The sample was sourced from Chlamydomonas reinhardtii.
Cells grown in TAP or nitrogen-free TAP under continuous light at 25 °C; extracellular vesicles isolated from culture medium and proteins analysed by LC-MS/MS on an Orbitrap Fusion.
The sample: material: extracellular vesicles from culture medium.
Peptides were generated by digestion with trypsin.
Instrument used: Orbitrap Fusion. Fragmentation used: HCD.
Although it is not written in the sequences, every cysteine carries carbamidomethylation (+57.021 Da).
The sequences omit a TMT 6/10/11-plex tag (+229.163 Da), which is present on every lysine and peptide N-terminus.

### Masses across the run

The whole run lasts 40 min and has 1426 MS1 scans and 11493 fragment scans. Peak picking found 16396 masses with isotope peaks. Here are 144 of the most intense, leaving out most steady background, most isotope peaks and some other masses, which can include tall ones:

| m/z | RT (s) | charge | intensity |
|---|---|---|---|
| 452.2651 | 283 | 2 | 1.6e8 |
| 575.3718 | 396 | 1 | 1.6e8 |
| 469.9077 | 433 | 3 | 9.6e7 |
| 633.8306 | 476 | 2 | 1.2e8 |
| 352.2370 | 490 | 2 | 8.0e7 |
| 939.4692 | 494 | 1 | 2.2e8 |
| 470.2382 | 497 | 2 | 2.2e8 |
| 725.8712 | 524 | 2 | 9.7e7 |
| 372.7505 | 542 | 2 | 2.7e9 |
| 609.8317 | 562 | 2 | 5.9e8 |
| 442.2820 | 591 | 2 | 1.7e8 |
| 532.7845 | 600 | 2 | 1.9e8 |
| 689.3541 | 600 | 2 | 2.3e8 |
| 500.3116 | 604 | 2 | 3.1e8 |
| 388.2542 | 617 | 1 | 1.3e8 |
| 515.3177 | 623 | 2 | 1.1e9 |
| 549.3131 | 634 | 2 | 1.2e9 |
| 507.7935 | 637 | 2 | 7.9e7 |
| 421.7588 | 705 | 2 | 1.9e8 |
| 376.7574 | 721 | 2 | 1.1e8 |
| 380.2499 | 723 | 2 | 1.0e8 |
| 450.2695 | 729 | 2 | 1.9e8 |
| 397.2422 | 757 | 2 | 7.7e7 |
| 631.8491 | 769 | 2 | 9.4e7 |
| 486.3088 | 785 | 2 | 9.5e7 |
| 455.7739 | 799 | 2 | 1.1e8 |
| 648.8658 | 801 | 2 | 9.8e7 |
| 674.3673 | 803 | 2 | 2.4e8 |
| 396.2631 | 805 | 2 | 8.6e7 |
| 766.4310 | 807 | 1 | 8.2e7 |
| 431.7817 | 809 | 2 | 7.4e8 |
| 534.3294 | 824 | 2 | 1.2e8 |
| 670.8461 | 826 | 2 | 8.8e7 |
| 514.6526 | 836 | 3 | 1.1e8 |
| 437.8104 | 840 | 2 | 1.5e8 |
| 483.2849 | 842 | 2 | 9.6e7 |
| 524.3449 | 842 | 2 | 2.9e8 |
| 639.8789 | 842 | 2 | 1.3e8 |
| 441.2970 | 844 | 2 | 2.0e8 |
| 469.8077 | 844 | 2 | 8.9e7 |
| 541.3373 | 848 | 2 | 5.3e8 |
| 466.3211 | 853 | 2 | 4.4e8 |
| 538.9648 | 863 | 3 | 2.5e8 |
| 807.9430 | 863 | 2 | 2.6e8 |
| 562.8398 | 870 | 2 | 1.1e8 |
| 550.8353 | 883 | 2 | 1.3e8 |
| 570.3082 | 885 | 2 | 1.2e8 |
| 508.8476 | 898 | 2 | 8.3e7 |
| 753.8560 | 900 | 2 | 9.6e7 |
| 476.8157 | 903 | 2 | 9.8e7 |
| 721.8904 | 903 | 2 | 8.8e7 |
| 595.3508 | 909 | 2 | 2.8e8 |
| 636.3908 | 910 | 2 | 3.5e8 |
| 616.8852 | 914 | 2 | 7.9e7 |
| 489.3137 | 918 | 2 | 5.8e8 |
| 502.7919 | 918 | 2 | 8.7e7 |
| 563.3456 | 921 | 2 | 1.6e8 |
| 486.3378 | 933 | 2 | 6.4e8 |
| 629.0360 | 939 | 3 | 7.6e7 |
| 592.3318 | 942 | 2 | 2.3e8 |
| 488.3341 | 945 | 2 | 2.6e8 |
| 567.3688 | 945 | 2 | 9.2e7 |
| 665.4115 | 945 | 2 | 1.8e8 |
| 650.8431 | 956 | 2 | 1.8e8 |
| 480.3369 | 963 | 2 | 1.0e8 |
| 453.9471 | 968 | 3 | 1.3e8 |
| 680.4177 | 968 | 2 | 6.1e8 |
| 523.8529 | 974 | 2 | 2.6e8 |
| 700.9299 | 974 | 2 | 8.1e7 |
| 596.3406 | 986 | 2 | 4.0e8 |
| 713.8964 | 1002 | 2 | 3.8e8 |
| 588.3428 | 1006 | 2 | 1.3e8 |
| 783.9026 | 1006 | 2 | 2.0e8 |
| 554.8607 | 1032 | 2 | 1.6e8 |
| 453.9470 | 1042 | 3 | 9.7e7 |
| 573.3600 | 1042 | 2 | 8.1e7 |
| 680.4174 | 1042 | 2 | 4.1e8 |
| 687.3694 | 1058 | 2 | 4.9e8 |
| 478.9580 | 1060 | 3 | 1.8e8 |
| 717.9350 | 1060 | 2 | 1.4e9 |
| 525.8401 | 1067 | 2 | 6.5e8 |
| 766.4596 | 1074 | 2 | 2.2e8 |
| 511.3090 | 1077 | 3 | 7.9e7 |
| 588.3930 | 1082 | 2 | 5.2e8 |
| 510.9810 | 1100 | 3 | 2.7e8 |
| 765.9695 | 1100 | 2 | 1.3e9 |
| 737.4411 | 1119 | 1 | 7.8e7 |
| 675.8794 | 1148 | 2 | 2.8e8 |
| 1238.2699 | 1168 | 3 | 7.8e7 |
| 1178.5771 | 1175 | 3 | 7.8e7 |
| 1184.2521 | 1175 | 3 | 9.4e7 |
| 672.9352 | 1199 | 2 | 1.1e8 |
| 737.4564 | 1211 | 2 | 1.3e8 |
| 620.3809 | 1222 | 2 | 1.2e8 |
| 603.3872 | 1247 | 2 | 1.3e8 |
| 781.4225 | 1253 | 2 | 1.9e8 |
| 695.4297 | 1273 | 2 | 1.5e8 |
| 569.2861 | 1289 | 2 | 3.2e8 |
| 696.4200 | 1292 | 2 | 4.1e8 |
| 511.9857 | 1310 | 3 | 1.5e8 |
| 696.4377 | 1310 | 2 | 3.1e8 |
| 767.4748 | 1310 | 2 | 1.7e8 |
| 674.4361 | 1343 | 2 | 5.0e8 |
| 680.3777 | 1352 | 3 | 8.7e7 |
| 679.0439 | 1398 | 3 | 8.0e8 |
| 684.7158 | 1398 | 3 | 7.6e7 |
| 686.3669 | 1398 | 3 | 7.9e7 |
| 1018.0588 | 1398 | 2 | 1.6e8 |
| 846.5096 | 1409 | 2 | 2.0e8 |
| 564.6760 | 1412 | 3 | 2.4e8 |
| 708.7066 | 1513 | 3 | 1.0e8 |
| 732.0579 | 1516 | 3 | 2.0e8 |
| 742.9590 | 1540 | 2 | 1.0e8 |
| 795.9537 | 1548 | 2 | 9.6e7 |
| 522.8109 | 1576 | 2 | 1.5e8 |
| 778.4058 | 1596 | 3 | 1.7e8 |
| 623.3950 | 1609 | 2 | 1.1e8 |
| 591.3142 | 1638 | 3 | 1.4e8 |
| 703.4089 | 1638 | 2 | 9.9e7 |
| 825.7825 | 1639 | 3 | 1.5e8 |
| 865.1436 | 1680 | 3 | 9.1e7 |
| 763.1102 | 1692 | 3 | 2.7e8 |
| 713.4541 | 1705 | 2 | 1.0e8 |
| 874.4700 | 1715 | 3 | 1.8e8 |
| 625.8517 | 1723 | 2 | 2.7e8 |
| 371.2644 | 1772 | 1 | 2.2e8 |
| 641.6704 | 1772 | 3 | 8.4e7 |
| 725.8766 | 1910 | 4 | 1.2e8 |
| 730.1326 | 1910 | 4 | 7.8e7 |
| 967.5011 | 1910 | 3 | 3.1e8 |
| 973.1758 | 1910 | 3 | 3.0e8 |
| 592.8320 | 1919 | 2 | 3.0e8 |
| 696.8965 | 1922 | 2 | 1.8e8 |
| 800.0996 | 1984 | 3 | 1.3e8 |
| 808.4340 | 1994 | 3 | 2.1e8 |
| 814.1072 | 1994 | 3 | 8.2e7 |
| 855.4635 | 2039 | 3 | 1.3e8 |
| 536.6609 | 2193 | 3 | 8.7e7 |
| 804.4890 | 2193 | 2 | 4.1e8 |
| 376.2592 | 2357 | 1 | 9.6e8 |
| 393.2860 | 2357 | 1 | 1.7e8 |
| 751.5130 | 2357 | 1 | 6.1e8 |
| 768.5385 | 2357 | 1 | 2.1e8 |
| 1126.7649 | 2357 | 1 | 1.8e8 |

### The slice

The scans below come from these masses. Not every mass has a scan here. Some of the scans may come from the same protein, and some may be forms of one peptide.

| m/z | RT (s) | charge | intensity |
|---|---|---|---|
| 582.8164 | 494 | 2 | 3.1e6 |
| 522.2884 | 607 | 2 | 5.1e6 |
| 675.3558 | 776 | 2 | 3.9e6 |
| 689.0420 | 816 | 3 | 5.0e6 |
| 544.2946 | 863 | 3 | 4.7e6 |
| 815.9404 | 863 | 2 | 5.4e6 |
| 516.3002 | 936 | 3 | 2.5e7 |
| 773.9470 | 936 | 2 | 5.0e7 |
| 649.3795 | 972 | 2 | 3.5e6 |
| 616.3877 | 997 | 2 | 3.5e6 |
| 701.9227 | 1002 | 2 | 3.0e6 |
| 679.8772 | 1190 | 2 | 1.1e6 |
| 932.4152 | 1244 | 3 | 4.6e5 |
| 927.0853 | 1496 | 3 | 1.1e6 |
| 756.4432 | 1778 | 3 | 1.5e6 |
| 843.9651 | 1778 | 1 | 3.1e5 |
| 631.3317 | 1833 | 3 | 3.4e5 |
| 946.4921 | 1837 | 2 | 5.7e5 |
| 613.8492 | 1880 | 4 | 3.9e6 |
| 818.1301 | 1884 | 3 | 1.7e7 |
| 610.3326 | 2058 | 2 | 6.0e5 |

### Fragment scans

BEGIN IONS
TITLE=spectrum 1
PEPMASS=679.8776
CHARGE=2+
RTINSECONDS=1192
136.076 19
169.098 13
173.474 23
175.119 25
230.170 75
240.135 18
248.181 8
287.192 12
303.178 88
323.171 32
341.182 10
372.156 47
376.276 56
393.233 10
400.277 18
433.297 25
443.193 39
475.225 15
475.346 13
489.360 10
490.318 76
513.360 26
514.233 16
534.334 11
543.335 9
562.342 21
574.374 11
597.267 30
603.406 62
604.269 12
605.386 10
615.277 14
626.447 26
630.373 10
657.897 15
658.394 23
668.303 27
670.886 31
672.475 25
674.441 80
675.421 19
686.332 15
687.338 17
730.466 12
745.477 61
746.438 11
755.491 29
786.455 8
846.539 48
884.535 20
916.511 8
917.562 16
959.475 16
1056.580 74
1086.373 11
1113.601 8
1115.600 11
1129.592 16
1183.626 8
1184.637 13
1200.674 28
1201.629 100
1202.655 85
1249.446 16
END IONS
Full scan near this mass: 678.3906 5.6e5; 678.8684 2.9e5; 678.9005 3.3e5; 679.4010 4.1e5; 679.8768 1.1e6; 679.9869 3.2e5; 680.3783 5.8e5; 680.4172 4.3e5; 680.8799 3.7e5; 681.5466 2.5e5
What it could be: {"GLLLEEGDGAR": "99%"}
Source protein: SMP-LTD domain-containing protein (CHLRE_01g044650v5, A0A2K3E7M4)
Matched peaks:
m/z 175.12: y1
m/z 303.18: y3
m/z 475.23: y5
m/z 604.27: y6
m/z 959.48: y9
m/z 287.19: b1
m/z 400.28: b2
m/z 513.36: b3
m/z 626.45: b4
m/z 755.49: b5
m/z 884.54: b6
m/z 1056.58: b8
m/z 1113.60: b9
m/z 1184.64: b10
m/z 230.17: intact tag

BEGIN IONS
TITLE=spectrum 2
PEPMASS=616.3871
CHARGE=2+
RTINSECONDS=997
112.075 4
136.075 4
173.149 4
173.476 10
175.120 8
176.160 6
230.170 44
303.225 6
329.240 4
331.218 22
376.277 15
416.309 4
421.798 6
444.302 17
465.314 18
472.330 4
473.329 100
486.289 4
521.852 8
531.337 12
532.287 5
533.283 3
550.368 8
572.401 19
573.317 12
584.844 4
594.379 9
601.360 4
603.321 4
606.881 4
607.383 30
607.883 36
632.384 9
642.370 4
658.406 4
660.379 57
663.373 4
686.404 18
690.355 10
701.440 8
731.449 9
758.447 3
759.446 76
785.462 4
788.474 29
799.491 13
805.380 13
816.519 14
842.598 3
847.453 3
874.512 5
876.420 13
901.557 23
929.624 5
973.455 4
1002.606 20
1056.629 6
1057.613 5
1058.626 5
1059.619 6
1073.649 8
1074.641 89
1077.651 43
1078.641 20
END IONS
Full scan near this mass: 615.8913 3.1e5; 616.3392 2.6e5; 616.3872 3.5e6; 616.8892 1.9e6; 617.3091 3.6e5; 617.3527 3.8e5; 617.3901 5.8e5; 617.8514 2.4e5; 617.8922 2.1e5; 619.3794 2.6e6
What it could be: {"TLSEVPK": "99%"}
Source protein: Pre-mRNA-processing factor 19 (CHLRE_02g073650v5, A8I9S6)
Matched peaks:
m/z 376.28: y1
m/z 473.33: y2
m/z 572.40: y3
m/z 701.44: y4
m/z 788.47: y5
m/z 901.56: y6
m/z 331.22: b1
m/z 444.30: b2
m/z 531.34: b3
m/z 660.38: b4
m/z 759.45: b5
m/z 642.37: b4-H2O
m/z 303.23: a1
m/z 416.31: a2
m/z 632.38: a4
m/z 731.45: a5
m/z 607.38: precursor-H2O++
m/z 230.17: intact tag
m/z 607.88: precursor-H2O++ isotope

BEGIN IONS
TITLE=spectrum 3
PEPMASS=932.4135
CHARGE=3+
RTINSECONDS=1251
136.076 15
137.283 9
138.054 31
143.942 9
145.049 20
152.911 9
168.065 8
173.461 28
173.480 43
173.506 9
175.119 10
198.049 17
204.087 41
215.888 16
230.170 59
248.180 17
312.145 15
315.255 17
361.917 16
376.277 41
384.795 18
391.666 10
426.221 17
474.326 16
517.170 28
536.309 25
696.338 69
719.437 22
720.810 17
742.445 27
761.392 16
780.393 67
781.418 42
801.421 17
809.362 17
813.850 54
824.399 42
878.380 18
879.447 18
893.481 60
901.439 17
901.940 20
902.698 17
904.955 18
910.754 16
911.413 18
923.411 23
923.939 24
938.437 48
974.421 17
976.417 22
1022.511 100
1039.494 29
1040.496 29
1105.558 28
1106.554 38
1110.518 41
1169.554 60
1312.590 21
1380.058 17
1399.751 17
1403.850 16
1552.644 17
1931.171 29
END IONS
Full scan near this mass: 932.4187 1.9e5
What it could be: {"ICYNIEM(+15.99)PGCSDATNQCCK": "99%"}
Source protein: Pherophorin domain-containing protein (CHLRE_11g468359v5, A0A2K3D849)
Matched peaks:
m/z 376.28: y1
m/z 536.31: y2
m/z 696.34: y3
m/z 824.40: y4
m/z 938.44: y5
m/z 1039.49: y6
m/z 1110.52: y7
m/z 1312.59: y9
m/z 813.85: y12++
m/z 780.39: b4
m/z 893.48: b5
m/z 1022.51: b6
m/z 1169.55: b7
m/z 1105.56: b7-CH4SO
m/z 315.26: a1
m/z 517.17: PGCSD internal
m/z 136.08: imm. Y
m/z 230.17: intact tag
m/z 1040.50: y6 isotope
m/z 1106.55: b7-CH4SO isotope

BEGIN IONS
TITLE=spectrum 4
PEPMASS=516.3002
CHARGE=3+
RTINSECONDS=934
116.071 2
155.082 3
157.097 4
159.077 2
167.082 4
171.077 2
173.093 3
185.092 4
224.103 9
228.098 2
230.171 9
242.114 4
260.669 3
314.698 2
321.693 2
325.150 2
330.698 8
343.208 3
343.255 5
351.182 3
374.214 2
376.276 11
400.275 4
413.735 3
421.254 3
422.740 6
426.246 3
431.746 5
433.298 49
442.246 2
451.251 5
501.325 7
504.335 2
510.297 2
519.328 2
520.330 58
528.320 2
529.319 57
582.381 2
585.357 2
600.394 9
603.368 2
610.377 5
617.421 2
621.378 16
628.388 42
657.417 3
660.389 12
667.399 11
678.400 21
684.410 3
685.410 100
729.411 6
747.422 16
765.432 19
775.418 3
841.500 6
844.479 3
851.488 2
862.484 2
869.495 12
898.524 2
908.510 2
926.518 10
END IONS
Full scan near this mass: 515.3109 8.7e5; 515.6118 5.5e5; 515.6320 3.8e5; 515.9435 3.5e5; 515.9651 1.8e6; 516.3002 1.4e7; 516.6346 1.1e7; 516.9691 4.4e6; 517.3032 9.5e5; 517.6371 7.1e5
What it could be: {"LGEVGPSGTSGK": "99%"}
Source protein: Pherophorin domain-containing protein (CHLRE_11g468359v5, A0A2K3D849)
Matched peaks:
m/z 376.28: y1
m/z 433.30: y2
m/z 520.33: y3
m/z 260.67: y3++
m/z 621.38: y4
m/z 678.40: y5
m/z 765.43: y6
m/z 862.48: y7
m/z 431.75: y7++
m/z 343.26: b1
m/z 400.28: b2
m/z 529.32: b3
m/z 628.39: b4
m/z 685.41: b5
m/z 869.50: b7
m/z 926.52: b8
m/z 603.37: y4-H2O
m/z 660.39: y5-H2O
m/z 330.70: y5-H2O++
m/z 747.42: y6-H2O
m/z 374.21: y6-H2O++
m/z 844.48: y7-H2O
m/z 422.74: y7-H2O++
m/z 451.25: y8-H2O++
m/z 610.38: b4-H2O
m/z 667.40: b5-H2O
m/z 851.49: b7-H2O
m/z 908.51: b8-H2O
m/z 501.33: a3
m/z 600.39: a4
m/z 657.42: a5
m/z 841.50: a7
m/z 898.52: a8
m/z 510.30: precursor-H2O+++
m/z 155.08: GP internal
m/z 157.10: VG internal
m/z 159.08: GT internal
m/z 167.08: PS-H2O internal
m/z 185.09: PS internal
m/z 224.10: GPS-H2O internal
m/z 242.11: GPS internal
m/z 230.17: intact tag

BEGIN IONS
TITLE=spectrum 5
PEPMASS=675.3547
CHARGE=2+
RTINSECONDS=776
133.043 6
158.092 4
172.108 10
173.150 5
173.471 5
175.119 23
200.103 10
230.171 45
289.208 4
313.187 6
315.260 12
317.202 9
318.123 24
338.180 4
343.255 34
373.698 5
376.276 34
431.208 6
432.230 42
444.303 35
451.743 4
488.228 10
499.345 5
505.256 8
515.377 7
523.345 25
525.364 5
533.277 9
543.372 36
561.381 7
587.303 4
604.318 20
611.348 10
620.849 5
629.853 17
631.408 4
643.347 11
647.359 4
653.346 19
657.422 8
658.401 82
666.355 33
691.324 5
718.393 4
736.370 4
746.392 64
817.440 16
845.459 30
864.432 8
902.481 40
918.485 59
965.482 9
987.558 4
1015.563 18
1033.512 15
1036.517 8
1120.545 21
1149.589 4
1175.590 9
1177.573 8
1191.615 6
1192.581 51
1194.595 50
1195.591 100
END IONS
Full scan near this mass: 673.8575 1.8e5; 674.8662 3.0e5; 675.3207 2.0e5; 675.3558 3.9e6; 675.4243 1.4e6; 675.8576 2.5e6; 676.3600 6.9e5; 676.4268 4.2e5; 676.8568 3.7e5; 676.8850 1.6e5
What it could be: {"SDTAAAVGLCR": "99%"}
Source protein: Peptidase M11 gametolysin domain-containing protein (CHLRE_03g170850v5, A0A2K3DX32)
Matched peaks:
m/z 175.12: y1
m/z 505.26: y4
m/z 338.18: y6++
m/z 373.70: y7++
m/z 817.44: y8
m/z 918.49: y9
m/z 1033.51: y10
m/z 317.20: b1
m/z 432.23: b2
m/z 533.28: b3
m/z 604.32: b4
m/z 746.39: b6
m/z 845.46: b7
m/z 902.48: b8
m/z 1015.56: b9
m/z 1175.59: b10
m/z 158.09: y1-NH3
m/z 318.12: y2-NH3
m/z 431.21: y3-NH3
m/z 488.23: y4-NH3
m/z 587.30: y5-NH3
m/z 289.21: a1
m/z 718.39: a6
m/z 666.36: precursor-H2O++
m/z 313.19: AAAV internal
m/z 133.04: imm. C(cam)
m/z 230.17: intact tag

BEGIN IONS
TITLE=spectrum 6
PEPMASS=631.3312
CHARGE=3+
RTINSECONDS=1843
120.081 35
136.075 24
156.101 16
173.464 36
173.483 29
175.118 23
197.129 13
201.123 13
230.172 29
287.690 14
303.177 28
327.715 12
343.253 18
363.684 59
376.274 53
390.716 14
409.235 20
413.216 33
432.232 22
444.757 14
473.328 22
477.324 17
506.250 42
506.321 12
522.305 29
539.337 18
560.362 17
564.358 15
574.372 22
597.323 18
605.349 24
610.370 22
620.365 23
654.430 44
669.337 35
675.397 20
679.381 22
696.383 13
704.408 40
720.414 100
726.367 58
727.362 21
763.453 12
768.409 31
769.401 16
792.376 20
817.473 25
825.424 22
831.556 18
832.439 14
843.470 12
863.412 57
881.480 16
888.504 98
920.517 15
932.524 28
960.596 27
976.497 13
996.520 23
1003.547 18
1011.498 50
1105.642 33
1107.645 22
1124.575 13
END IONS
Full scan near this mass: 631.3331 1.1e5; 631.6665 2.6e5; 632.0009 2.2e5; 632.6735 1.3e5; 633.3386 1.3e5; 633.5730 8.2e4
What it could be: {"HTEEVADIVM(+15.99)ALYR": "95%"}
Source protein: FAD-binding PCMH-type domain-containing protein (CHLRE_03g177600v5, A0A2K3DXI0)
Matched peaks:
m/z 175.12: y1
m/z 522.31: y4
m/z 669.34: y5
m/z 768.41: y6
m/z 881.48: y7
m/z 996.52: y8
m/z 597.32: b3
m/z 726.37: b4
m/z 363.68: b4++
m/z 825.42: b5
m/z 413.22: b5++
m/z 1011.50: b7
m/z 506.25: b7++
m/z 1124.58: b8
m/z 704.41: y6-CH4SO
m/z 932.52: y8-CH4SO
m/z 136.08: imm. Y
m/z 230.17: intact tag

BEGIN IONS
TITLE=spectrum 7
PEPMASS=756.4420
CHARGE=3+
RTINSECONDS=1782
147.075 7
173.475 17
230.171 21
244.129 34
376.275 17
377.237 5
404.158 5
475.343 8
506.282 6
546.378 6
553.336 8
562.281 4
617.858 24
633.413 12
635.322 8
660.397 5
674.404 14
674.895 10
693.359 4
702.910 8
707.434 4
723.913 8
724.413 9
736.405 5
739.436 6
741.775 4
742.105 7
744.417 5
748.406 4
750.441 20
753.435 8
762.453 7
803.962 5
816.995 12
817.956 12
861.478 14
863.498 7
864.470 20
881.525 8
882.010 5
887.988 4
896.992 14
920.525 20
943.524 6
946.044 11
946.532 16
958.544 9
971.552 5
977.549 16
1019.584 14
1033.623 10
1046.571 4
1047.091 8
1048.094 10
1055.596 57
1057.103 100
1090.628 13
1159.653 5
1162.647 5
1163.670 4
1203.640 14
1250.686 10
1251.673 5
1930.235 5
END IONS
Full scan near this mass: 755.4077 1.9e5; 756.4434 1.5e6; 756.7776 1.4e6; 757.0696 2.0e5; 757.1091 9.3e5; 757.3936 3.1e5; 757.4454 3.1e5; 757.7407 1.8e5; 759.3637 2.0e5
What it could be: {"FEELKELGTESAVK": "99%"}
Source protein: Obg-like ATPase 1 (CHLRE_02g104900v5, A8I495)
Matched peaks:
m/z 376.28: y1
m/z 475.34: y2
m/z 546.38: y3
m/z 633.41: y4
m/z 762.45: y5
m/z 863.50: y6
m/z 920.53: y7
m/z 1033.62: y8
m/z 1162.65: y9
m/z 817.00: y11++
m/z 881.53: y12++
m/z 946.04: y13++
m/z 377.24: b1
m/z 506.28: b2
m/z 635.32: b3
m/z 748.41: b4
m/z 553.34: b5++
m/z 617.86: b6++
m/z 674.40: b7++
m/z 702.91: b8++
m/z 753.44: b9++
m/z 817.96: b10++
m/z 861.48: b11++
m/z 896.99: b12++
m/z 946.53: b13++
m/z 887.99: b12-H2O++
m/z 750.44: precursor-H2O+++
m/z 230.17: intact tag

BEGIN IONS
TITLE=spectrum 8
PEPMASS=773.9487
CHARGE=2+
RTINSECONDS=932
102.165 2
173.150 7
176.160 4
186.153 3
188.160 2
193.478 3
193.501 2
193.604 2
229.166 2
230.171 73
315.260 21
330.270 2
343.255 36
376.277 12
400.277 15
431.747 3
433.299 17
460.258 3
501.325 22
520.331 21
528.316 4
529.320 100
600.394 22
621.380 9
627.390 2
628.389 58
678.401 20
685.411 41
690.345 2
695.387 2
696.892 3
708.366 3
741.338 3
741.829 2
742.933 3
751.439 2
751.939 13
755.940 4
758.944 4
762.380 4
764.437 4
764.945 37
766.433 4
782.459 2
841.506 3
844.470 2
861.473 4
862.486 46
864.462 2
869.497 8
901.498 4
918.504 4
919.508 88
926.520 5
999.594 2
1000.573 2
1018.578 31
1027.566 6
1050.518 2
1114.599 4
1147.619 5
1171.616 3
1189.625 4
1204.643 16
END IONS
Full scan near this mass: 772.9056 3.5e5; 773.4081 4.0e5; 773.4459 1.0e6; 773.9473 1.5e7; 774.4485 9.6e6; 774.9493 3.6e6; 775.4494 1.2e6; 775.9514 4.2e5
The same neutral mass as scan 4, at another charge and at about the same time. The peaks in common include scan 4's b8, y1, y2, y3, y4, y5, y7 and y7++.
What it could be: {"LGEVGPSGTSGK": "99%"}
Source protein: Pherophorin domain-containing protein (CHLRE_11g468359v5, A0A2K3D849)
Matched peaks:
m/z 376.28: y1
m/z 433.30: y2
m/z 520.33: y3
m/z 621.38: y4
m/z 678.40: y5
m/z 862.49: y7
m/z 431.75: y7++
m/z 919.51: y8
m/z 460.26: y8++
m/z 1018.58: y9
m/z 1147.62: y10
m/z 1204.64: y11
m/z 343.26: b1
m/z 400.28: b2
m/z 529.32: b3
m/z 628.39: b4
m/z 685.41: b5
m/z 782.46: b6
m/z 869.50: b7
m/z 926.52: b8
m/z 1027.57: b9
m/z 1114.60: b10
m/z 1171.62: b11
m/z 844.47: y7-H2O
m/z 901.50: y8-H2O
m/z 1000.57: y9-H2O
m/z 315.26: a1
m/z 501.33: a3
m/z 600.39: a4
m/z 841.51: a7
m/z 764.95: precursor-H2O++
m/z 230.17: intact tag

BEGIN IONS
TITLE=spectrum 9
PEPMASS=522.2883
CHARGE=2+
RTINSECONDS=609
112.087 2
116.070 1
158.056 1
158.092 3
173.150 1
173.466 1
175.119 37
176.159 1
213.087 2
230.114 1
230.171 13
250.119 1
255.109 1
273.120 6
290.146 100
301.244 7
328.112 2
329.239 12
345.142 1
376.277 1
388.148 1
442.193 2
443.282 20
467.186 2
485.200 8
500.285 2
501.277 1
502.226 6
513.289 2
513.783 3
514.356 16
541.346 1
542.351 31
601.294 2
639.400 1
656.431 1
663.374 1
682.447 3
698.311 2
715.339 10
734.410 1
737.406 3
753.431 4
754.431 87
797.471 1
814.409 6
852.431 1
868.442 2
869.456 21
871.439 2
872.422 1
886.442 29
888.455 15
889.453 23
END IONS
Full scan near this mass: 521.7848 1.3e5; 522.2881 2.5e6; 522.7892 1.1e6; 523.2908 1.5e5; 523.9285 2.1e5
What it could be: {"VNVPDDR": "99%"}
Source protein: Obg-like ATPase 1 (CHLRE_02g104900v5, A8I495)
Matched peaks:
m/z 175.12: y1
m/z 290.15: y2
m/z 502.23: y4
m/z 601.29: y5
m/z 715.34: y6
m/z 329.24: b1
m/z 443.28: b2
m/z 542.35: b3
m/z 639.40: b4
m/z 754.43: b5
m/z 869.46: b6
m/z 158.09: y1-NH3
m/z 273.12: y2-NH3
m/z 388.15: y3-NH3
m/z 485.20: y4-NH3
m/z 698.31: y6-NH3
m/z 737.41: b5-NH3
m/z 852.43: b6-NH3
m/z 301.24: a1
m/z 514.36: a3
m/z 213.09: PD internal
m/z 328.11: PDD internal
m/z 112.09: imm. R-NH3
m/z 230.17: intact tag

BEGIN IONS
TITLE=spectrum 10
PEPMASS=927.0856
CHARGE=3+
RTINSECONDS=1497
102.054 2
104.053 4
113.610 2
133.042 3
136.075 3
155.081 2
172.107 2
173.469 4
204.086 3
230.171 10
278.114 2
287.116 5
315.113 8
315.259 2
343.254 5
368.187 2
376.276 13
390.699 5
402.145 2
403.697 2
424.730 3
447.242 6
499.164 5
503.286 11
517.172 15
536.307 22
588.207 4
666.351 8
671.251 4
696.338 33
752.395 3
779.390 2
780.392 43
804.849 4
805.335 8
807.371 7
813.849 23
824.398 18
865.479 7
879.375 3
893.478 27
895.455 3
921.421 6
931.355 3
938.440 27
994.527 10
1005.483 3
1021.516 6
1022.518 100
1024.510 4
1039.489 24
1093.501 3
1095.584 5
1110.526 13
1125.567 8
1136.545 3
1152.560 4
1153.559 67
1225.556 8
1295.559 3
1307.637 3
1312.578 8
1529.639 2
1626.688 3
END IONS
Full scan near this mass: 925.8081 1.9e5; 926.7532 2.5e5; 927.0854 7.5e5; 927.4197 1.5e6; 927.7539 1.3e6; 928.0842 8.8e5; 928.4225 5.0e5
Against scan 3, the neutral mass is about 15.98 Da lighter. Shared peaks include scan 3's y2, y3, y4, y5, y6, y7, y9 and y12++. Shifted by that mass: scan 3's b7 to 1153.56.
What it could be: {"ICYNIEMPGCSDATNQCCK": "99%"}
Source protein: Pherophorin domain-containing protein (CHLRE_11g468359v5, A0A2K3D849)
Matched peaks:
m/z 376.28: y1
m/z 536.31: y2
m/z 696.34: y3
m/z 824.40: y4
m/z 938.44: y5
m/z 1039.49: y6
m/z 1110.53: y7
m/z 1225.56: y8
m/z 1312.58: y9
m/z 1529.64: y11
m/z 1626.69: y12
m/z 813.85: y12++
m/z 879.38: y13++
m/z 343.25: b1
m/z 503.29: b2
m/z 666.35: b3
m/z 780.39: b4
m/z 893.48: b5
m/z 1022.52: b6
m/z 1153.56: b7
m/z 1307.64: b9
m/z 807.37: y4-NH3
m/z 1093.50: y7-NH3
m/z 1295.56: y9-NH3
m/z 804.85: y12-H2O++
m/z 805.34: y12-NH3++
m/z 315.26: a1
m/z 752.40: a4
m/z 865.48: a5
m/z 994.53: a6
m/z 1125.57: a7
m/z 155.08: PG internal
m/z 278.11: YN internal
m/z 315.11: PGC internal
m/z 402.15: PGCS internal
m/z 517.17: PGCSD internal
m/z 588.21: PGCSDA internal
m/z 102.05: imm. E
m/z 104.05: imm. M
m/z 133.04: imm. C(cam)
m/z 136.08: imm. Y
m/z 230.17: intact tag

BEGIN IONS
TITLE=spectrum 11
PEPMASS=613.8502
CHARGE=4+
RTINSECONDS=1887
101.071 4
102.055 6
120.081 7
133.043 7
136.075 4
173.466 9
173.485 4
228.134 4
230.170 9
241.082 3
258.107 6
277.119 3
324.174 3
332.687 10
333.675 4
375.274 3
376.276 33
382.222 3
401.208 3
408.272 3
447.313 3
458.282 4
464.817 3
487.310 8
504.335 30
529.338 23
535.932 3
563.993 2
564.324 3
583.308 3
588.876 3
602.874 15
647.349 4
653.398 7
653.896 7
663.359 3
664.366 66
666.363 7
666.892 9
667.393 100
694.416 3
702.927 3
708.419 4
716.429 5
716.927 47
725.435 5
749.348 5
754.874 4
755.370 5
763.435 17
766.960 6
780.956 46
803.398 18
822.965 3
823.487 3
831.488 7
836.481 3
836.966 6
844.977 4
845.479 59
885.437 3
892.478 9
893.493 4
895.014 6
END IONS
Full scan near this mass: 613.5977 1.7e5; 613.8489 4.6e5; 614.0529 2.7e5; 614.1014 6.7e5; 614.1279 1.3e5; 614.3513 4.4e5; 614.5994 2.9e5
What it could be: {"LDKIEFEVQEVCQK": "99%"}
Source protein: Pherophorin domain-containing protein (CHLRE_11g468359v5, A0A2K3D849)
Matched peaks:
m/z 376.28: y1
m/z 504.34: y2
m/z 664.37: y3
m/z 332.69: y3++
m/z 763.44: y4
m/z 382.22: y4++
m/z 892.48: y5
m/z 458.28: b2
m/z 408.27: b3++
m/z 464.82: b4++
m/z 529.34: b5++
m/z 602.87: b6++
m/z 667.39: b7++
m/z 716.93: b8++
m/z 780.96: b9++
m/z 845.48: b10++
m/z 895.01: b11++
m/z 487.31: y2-NH3
m/z 324.17: y3-NH3++
m/z 708.42: b8-NH3++
m/z 836.48: b10-H2O++
m/z 836.97: b10-NH3++
m/z 228.13: VQ internal
m/z 258.11: QE internal
m/z 277.12: EF internal
m/z 101.07: imm. Q
m/z 102.06: imm. E
m/z 120.08: imm. F
m/z 133.04: imm. C(cam)
m/z 230.17: intact tag

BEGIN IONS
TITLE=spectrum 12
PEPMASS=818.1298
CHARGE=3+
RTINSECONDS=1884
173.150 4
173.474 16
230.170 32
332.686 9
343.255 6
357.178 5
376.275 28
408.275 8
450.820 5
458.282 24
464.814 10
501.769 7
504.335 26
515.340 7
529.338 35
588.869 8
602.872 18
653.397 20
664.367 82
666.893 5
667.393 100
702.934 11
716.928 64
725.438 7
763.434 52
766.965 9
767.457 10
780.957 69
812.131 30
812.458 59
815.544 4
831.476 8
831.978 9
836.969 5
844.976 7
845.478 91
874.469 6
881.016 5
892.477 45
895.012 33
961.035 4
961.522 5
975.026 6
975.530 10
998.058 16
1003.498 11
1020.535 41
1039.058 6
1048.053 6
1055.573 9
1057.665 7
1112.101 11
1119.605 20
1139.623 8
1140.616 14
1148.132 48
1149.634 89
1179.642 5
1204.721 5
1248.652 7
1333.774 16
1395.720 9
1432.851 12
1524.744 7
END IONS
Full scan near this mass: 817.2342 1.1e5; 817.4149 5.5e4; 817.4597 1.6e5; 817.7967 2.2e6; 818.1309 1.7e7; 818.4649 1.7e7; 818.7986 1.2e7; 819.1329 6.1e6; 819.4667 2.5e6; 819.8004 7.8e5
The same neutral mass as scan 11, in a different charge state and at about the same time. The peaks in common include that scan's b10++, b11++, y1, y2, y3, y3++, y4 and y5.
What it could be: {"LDKIEFEVQEVCQK": "99%"}
Source protein: Pherophorin domain-containing protein (CHLRE_11g468359v5, A0A2K3D849)
Matched peaks:
m/z 376.28: y1
m/z 504.34: y2
m/z 664.37: y3
m/z 332.69: y3++
m/z 763.43: y4
m/z 892.48: y5
m/z 1020.54: y6
m/z 1119.61: y7
m/z 1248.65: y8
m/z 1395.72: y9
m/z 1524.74: y10
m/z 998.06: y12++
m/z 1055.57: y13++
m/z 343.26: b1
m/z 458.28: b2
m/z 815.54: b3
m/z 408.28: b3++
m/z 464.81: b4++
m/z 1057.67: b5
m/z 529.34: b5++
m/z 602.87: b6++
m/z 1333.77: b7
m/z 667.39: b7++
m/z 1432.85: b8
m/z 716.93: b8++
m/z 780.96: b9++
m/z 845.48: b10++
m/z 895.01: b11++
m/z 975.03: b12++
m/z 1039.06: b13++
m/z 874.47: y5-H2O
m/z 501.77: y6-H2O++
m/z 836.97: b10-NH3++
m/z 812.13: precursor-H2O+++
m/z 812.46: precursor-NH3+++
m/z 357.18: EVQ internal
m/z 230.17: intact tag
m/z 975.53: b12++ isotope

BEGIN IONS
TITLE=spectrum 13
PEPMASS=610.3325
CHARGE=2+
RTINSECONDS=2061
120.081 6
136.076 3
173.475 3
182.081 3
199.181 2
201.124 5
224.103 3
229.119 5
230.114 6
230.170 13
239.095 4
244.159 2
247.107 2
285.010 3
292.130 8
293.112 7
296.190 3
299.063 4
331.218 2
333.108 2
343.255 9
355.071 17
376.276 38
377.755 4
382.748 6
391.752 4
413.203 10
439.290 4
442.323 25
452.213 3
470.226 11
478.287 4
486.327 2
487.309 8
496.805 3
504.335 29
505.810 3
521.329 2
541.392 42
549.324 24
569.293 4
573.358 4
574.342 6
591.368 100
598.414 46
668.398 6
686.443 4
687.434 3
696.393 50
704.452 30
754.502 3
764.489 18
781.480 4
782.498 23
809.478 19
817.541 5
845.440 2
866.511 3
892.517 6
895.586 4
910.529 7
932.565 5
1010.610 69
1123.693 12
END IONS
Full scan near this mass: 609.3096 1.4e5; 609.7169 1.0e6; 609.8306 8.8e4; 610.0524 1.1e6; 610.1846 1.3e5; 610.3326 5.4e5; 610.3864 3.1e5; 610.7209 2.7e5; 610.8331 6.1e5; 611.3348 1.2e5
What it could be: {"TFAFLTQY": "99%"}
Source protein: Pherophorin domain-containing protein (CHLRE_11g468359v5, A0A2K3D849)
Matched peaks:
m/z 182.08: y1
m/z 331.22: b1
m/z 478.29: b2
m/z 549.32: b3
m/z 696.39: b4
m/z 809.48: b5
m/z 910.53: b6
m/z 292.13: y2-H2O
m/z 293.11: y2-NH3
m/z 892.52: b6-H2O
m/z 521.33: a3
m/z 668.40: a4
m/z 781.48: a5
m/z 120.08: imm. F
m/z 136.08: imm. Y
m/z 230.17: intact tag

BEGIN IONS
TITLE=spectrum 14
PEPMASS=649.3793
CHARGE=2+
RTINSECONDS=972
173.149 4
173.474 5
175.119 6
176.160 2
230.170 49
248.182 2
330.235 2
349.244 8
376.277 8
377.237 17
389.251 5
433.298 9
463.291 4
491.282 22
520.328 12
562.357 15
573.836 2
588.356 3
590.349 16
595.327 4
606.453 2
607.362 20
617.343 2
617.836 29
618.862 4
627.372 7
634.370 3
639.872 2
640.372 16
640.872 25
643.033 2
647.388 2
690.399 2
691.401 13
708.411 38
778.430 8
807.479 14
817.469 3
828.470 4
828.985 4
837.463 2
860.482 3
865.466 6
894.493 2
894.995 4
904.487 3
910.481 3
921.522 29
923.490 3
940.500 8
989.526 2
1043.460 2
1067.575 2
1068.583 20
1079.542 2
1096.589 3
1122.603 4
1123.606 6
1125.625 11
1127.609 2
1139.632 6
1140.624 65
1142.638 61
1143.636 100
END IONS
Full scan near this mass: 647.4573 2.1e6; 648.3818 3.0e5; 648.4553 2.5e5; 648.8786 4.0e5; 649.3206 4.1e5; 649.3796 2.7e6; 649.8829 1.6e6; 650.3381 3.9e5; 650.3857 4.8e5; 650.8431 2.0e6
What it could be: {"FNVTSSGK": "99%"}
Source protein: Obg-like ATPase 1 (CHLRE_02g104900v5, A8I495)
Matched peaks:
m/z 376.28: y1
m/z 433.30: y2
m/z 520.33: y3
m/z 607.36: y4
m/z 708.41: y5
m/z 807.48: y6
m/z 921.52: y7
m/z 377.24: b1
m/z 491.28: b2
m/z 590.35: b3
m/z 691.40: b4
m/z 778.43: b5
m/z 865.47: b6
m/z 690.40: y5-H2O
m/z 349.24: a1
m/z 463.29: a2
m/z 562.36: a3
m/z 837.46: a6
m/z 640.37: precursor-H2O++
m/z 640.87: precursor-NH3++
m/z 230.17: intact tag

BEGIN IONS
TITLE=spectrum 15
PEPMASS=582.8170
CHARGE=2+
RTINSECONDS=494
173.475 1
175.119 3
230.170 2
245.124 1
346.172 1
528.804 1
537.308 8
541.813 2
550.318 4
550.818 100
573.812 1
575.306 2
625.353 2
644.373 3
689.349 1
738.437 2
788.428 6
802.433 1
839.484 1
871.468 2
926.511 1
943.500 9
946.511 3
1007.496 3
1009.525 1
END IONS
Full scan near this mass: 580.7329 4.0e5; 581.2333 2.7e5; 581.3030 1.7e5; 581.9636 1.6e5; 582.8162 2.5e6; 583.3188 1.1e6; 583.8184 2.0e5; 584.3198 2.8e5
What it could be: {"M(+15.99)GSPALTSR": "90%"}
Source protein: Serine hydroxymethyltransferase (shmt, Q8W4V3)
Matched peaks:
m/z 175.12: y1
m/z 644.37: y6
m/z 788.43: y8
m/z 689.35: b5
m/z 802.43: b6
m/z 245.12: y2-NH3
m/z 346.17: y3-NH3
m/z 625.35: b5-CH4SO
m/z 738.44: b6-CH4SO
m/z 839.48: b7-CH4SO
m/z 926.51: b8-CH4SO
m/z 550.82: precursor-CH4SO++
m/z 573.81: precursor-H2O++
m/z 230.17: intact tag

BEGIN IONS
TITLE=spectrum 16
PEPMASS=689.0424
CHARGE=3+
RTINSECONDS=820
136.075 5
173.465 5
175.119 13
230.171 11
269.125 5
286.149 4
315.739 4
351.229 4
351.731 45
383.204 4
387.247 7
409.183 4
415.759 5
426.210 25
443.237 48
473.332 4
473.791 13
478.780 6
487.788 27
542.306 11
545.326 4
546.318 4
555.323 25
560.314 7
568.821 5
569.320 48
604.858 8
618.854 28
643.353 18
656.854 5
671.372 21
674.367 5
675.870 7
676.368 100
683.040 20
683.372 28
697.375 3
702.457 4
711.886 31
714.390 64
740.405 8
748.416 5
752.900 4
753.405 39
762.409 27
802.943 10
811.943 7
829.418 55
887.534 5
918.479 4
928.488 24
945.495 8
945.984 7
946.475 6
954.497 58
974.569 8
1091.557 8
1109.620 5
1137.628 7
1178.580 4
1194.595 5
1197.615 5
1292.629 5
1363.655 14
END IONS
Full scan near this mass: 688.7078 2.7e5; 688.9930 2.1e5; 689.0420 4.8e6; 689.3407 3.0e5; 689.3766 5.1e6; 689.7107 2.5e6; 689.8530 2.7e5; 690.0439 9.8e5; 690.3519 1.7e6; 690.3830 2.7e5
What it could be: {"KDAGGSYVDATVPGNR": "99%"}
Source protein: Pherophorin domain-containing protein (CHLRE_11g468359v5, A0A2K3D849)
Matched peaks:
m/z 175.12: y1
m/z 443.24: y4
m/z 542.31: y5
m/z 643.35: y6
m/z 714.39: y7
m/z 829.42: y8
m/z 928.49: y9
m/z 1091.56: y10
m/z 1178.58: y11
m/z 1292.63: y13
m/z 1363.66: y14
m/z 702.46: b2
m/z 351.73: b2++
m/z 387.25: b3++
m/z 415.76: b4++
m/z 887.53: b5
m/z 974.57: b6
m/z 487.79: b6++
m/z 1137.63: b7
m/z 569.32: b7++
m/z 618.85: b8++
m/z 676.37: b9++
m/z 711.89: b10++
m/z 762.41: b11++
m/z 811.94: b12++
m/z 426.21: y4-NH3
m/z 478.78: b6-H2O++
m/z 560.31: b7-H2O++
m/z 753.41: b11-H2O++
m/z 802.94: b12-H2O++
m/z 683.04: precursor-H2O+++
m/z 683.37: precursor-NH3+++
m/z 269.13: PGN internal
m/z 136.08: imm. Y
m/z 230.17: intact tag

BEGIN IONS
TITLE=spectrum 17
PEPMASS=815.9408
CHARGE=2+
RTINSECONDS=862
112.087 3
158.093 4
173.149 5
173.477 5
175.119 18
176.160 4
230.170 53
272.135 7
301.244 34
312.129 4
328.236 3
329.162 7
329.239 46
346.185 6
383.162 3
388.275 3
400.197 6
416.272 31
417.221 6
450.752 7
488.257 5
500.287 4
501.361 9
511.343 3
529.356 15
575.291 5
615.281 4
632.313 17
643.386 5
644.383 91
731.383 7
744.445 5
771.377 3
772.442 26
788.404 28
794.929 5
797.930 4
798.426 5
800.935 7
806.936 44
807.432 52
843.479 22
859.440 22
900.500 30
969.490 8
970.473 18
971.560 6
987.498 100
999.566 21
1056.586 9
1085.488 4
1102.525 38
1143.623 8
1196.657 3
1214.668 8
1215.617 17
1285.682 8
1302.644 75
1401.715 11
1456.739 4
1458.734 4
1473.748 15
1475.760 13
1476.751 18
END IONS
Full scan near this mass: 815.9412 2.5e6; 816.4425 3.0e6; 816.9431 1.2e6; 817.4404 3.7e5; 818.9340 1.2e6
What it could be: {"VSIDQAGVGSAAGNR": "99%"}
Source protein: Peptidase M11 gametolysin domain-containing protein (CHLRE_03g170850v5, A0A2K3DX32)
Matched peaks:
m/z 175.12: y1
m/z 346.19: y3
m/z 417.22: y4
m/z 488.26: y5
m/z 575.29: y6
m/z 632.31: y7
m/z 731.38: y8
m/z 788.40: y9
m/z 859.44: y10
m/z 987.50: y11
m/z 1102.53: y12
m/z 1215.62: y13
m/z 1302.64: y14
m/z 329.24: b1
m/z 416.27: b2
m/z 529.36: b3
m/z 644.38: b4
m/z 772.44: b5
m/z 843.48: b6
m/z 900.50: b7
m/z 999.57: b8
m/z 1056.59: b9
m/z 1143.62: b10
m/z 1214.67: b11
m/z 158.09: y1-NH3
m/z 272.14: y2-NH3
m/z 329.16: y3-NH3
m/z 400.20: y4-NH3
m/z 615.28: y7-NH3
m/z 771.38: y9-NH3
m/z 969.49: y11-H2O
m/z 970.47: y11-NH3
m/z 511.34: b3-H2O
m/z 1196.66: b11-H2O
m/z 301.24: a1
m/z 388.28: a2
m/z 501.36: a3
m/z 744.45: a5
m/z 806.94: precursor-H2O++
m/z 807.43: precursor-NH3++
m/z 112.09: imm. R-NH3
m/z 230.17: intact tag

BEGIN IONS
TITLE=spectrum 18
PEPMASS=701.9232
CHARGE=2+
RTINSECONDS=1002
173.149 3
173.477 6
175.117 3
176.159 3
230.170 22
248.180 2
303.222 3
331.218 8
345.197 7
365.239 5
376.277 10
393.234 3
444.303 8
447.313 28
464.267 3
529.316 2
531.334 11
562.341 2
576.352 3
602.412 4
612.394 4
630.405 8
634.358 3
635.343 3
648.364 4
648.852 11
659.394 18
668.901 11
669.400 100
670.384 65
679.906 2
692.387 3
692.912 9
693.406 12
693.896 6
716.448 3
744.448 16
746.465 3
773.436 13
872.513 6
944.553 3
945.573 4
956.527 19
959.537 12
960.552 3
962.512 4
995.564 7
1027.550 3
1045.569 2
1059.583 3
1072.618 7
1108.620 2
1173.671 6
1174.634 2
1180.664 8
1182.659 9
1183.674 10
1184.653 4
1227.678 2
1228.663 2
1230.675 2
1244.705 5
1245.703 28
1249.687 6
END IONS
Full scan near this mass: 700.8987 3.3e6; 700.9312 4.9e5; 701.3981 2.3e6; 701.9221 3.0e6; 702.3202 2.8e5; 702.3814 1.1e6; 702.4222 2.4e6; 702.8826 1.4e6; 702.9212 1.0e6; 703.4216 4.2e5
What it could be: {"TLSVNPDAK": "99%"}
Source protein: Pherophorin domain-containing protein (CHLRE_11g468359v5, A0A2K3D849)
Matched peaks:
m/z 376.28: y1
m/z 447.31: y2
m/z 562.34: y3
m/z 659.39: y4
m/z 773.44: y5
m/z 872.51: y6
m/z 959.54: y7
m/z 1072.62: y8
m/z 331.22: b1
m/z 444.30: b2
m/z 531.33: b3
m/z 630.41: b4
m/z 744.45: b5
m/z 956.53: b7
m/z 612.39: b4-H2O
m/z 303.22: a1
m/z 602.41: a4
m/z 716.45: a5
m/z 692.91: precursor-H2O++
m/z 693.41: precursor-NH3++
m/z 230.17: intact tag

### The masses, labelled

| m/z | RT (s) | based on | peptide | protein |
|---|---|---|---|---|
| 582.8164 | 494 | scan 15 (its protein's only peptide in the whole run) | M(+15.99)GSPALTSR | shmt (rests on one peptide) |
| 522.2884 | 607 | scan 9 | VNVPDDR | Obg-like ATPase 1 (A8I495) |
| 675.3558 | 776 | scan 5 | SDTAAAVGLCR | Peptidase M11 gametolysin domain-containing protein (A0A2K3DX32) |
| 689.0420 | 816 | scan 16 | KDAGGSYVDATVPGNR | Pherophorin domain-containing protein (A0A2K3D849) |
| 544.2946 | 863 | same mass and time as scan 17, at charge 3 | VSIDQAGVGSAAGNR | Peptidase M11 gametolysin domain-containing protein (A0A2K3DX32) |
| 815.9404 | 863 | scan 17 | VSIDQAGVGSAAGNR | Peptidase M11 gametolysin domain-containing protein (A0A2K3DX32) |
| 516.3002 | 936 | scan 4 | LGEVGPSGTSGK | Pherophorin domain-containing protein (A0A2K3D849) |
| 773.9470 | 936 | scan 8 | LGEVGPSGTSGK | Pherophorin domain-containing protein (A0A2K3D849) |
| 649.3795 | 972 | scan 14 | FNVTSSGK | Obg-like ATPase 1 (A8I495) |
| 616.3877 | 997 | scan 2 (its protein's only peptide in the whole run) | TLSEVPK | Pre-mRNA-processing factor 19 (A8I9S6) (rests on one peptide) |
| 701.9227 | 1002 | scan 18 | TLSVNPDAK | Pherophorin domain-containing protein (A0A2K3D849) |
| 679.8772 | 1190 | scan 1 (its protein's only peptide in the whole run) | GLLLEEGDGAR | SMP-LTD domain-containing protein (A0A2K3E7M4) (rests on one peptide) |
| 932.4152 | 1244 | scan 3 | ICYNIEM(+15.99)PGCSDATNQCCK | Pherophorin domain-containing protein (A0A2K3D849) |
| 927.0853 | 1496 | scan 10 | ICYNIEMPGCSDATNQCCK | Pherophorin domain-containing protein (A0A2K3D849) |
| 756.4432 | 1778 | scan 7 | FEELKELGTESAVK | Obg-like ATPase 1 (A8I495) |
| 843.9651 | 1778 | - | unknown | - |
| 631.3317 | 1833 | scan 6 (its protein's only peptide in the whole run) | HTEEVADIVM(+15.99)ALYR | FAD-binding PCMH-type domain-containing protein (A0A2K3DXI0) (rests on one peptide) |
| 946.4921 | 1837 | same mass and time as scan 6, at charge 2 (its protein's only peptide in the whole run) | HTEEVADIVM(+15.99)ALYR | FAD-binding PCMH-type domain-containing protein (A0A2K3DXI0) (rests on one peptide) |
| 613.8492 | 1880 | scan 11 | LDKIEFEVQEVCQK | Pherophorin domain-containing protein (A0A2K3D849) |
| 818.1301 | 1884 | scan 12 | LDKIEFEVQEVCQK | Pherophorin domain-containing protein (A0A2K3D849) |
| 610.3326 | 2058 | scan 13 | TFAFLTQY | Pherophorin domain-containing protein (A0A2K3D849) |

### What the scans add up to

- Scans 3, 4, 8, 10, 11, 12, 13, 16 and 18: 6 peptides of Pherophorin domain-containing protein (CHLRE_11g468359v5, A0A2K3D849). These scans cover residues 64-75, 79-97, 103-116, 129-136, 385-393 and 629-644 of its 704 residues.
- Scans 5 and 17: 2 peptides of Peptidase M11 gametolysin domain-containing protein (CHLRE_03g170850v5, A0A2K3DX32). These scans cover residues 520-534 and 620-630 of its 653 residues.
- Scans 7, 9 and 14: 3 peptides of Obg-like ATPase 1 (CHLRE_02g104900v5, A8I495). These scans cover residues 63-69, 346-359 and 383-390 of its 391 residues.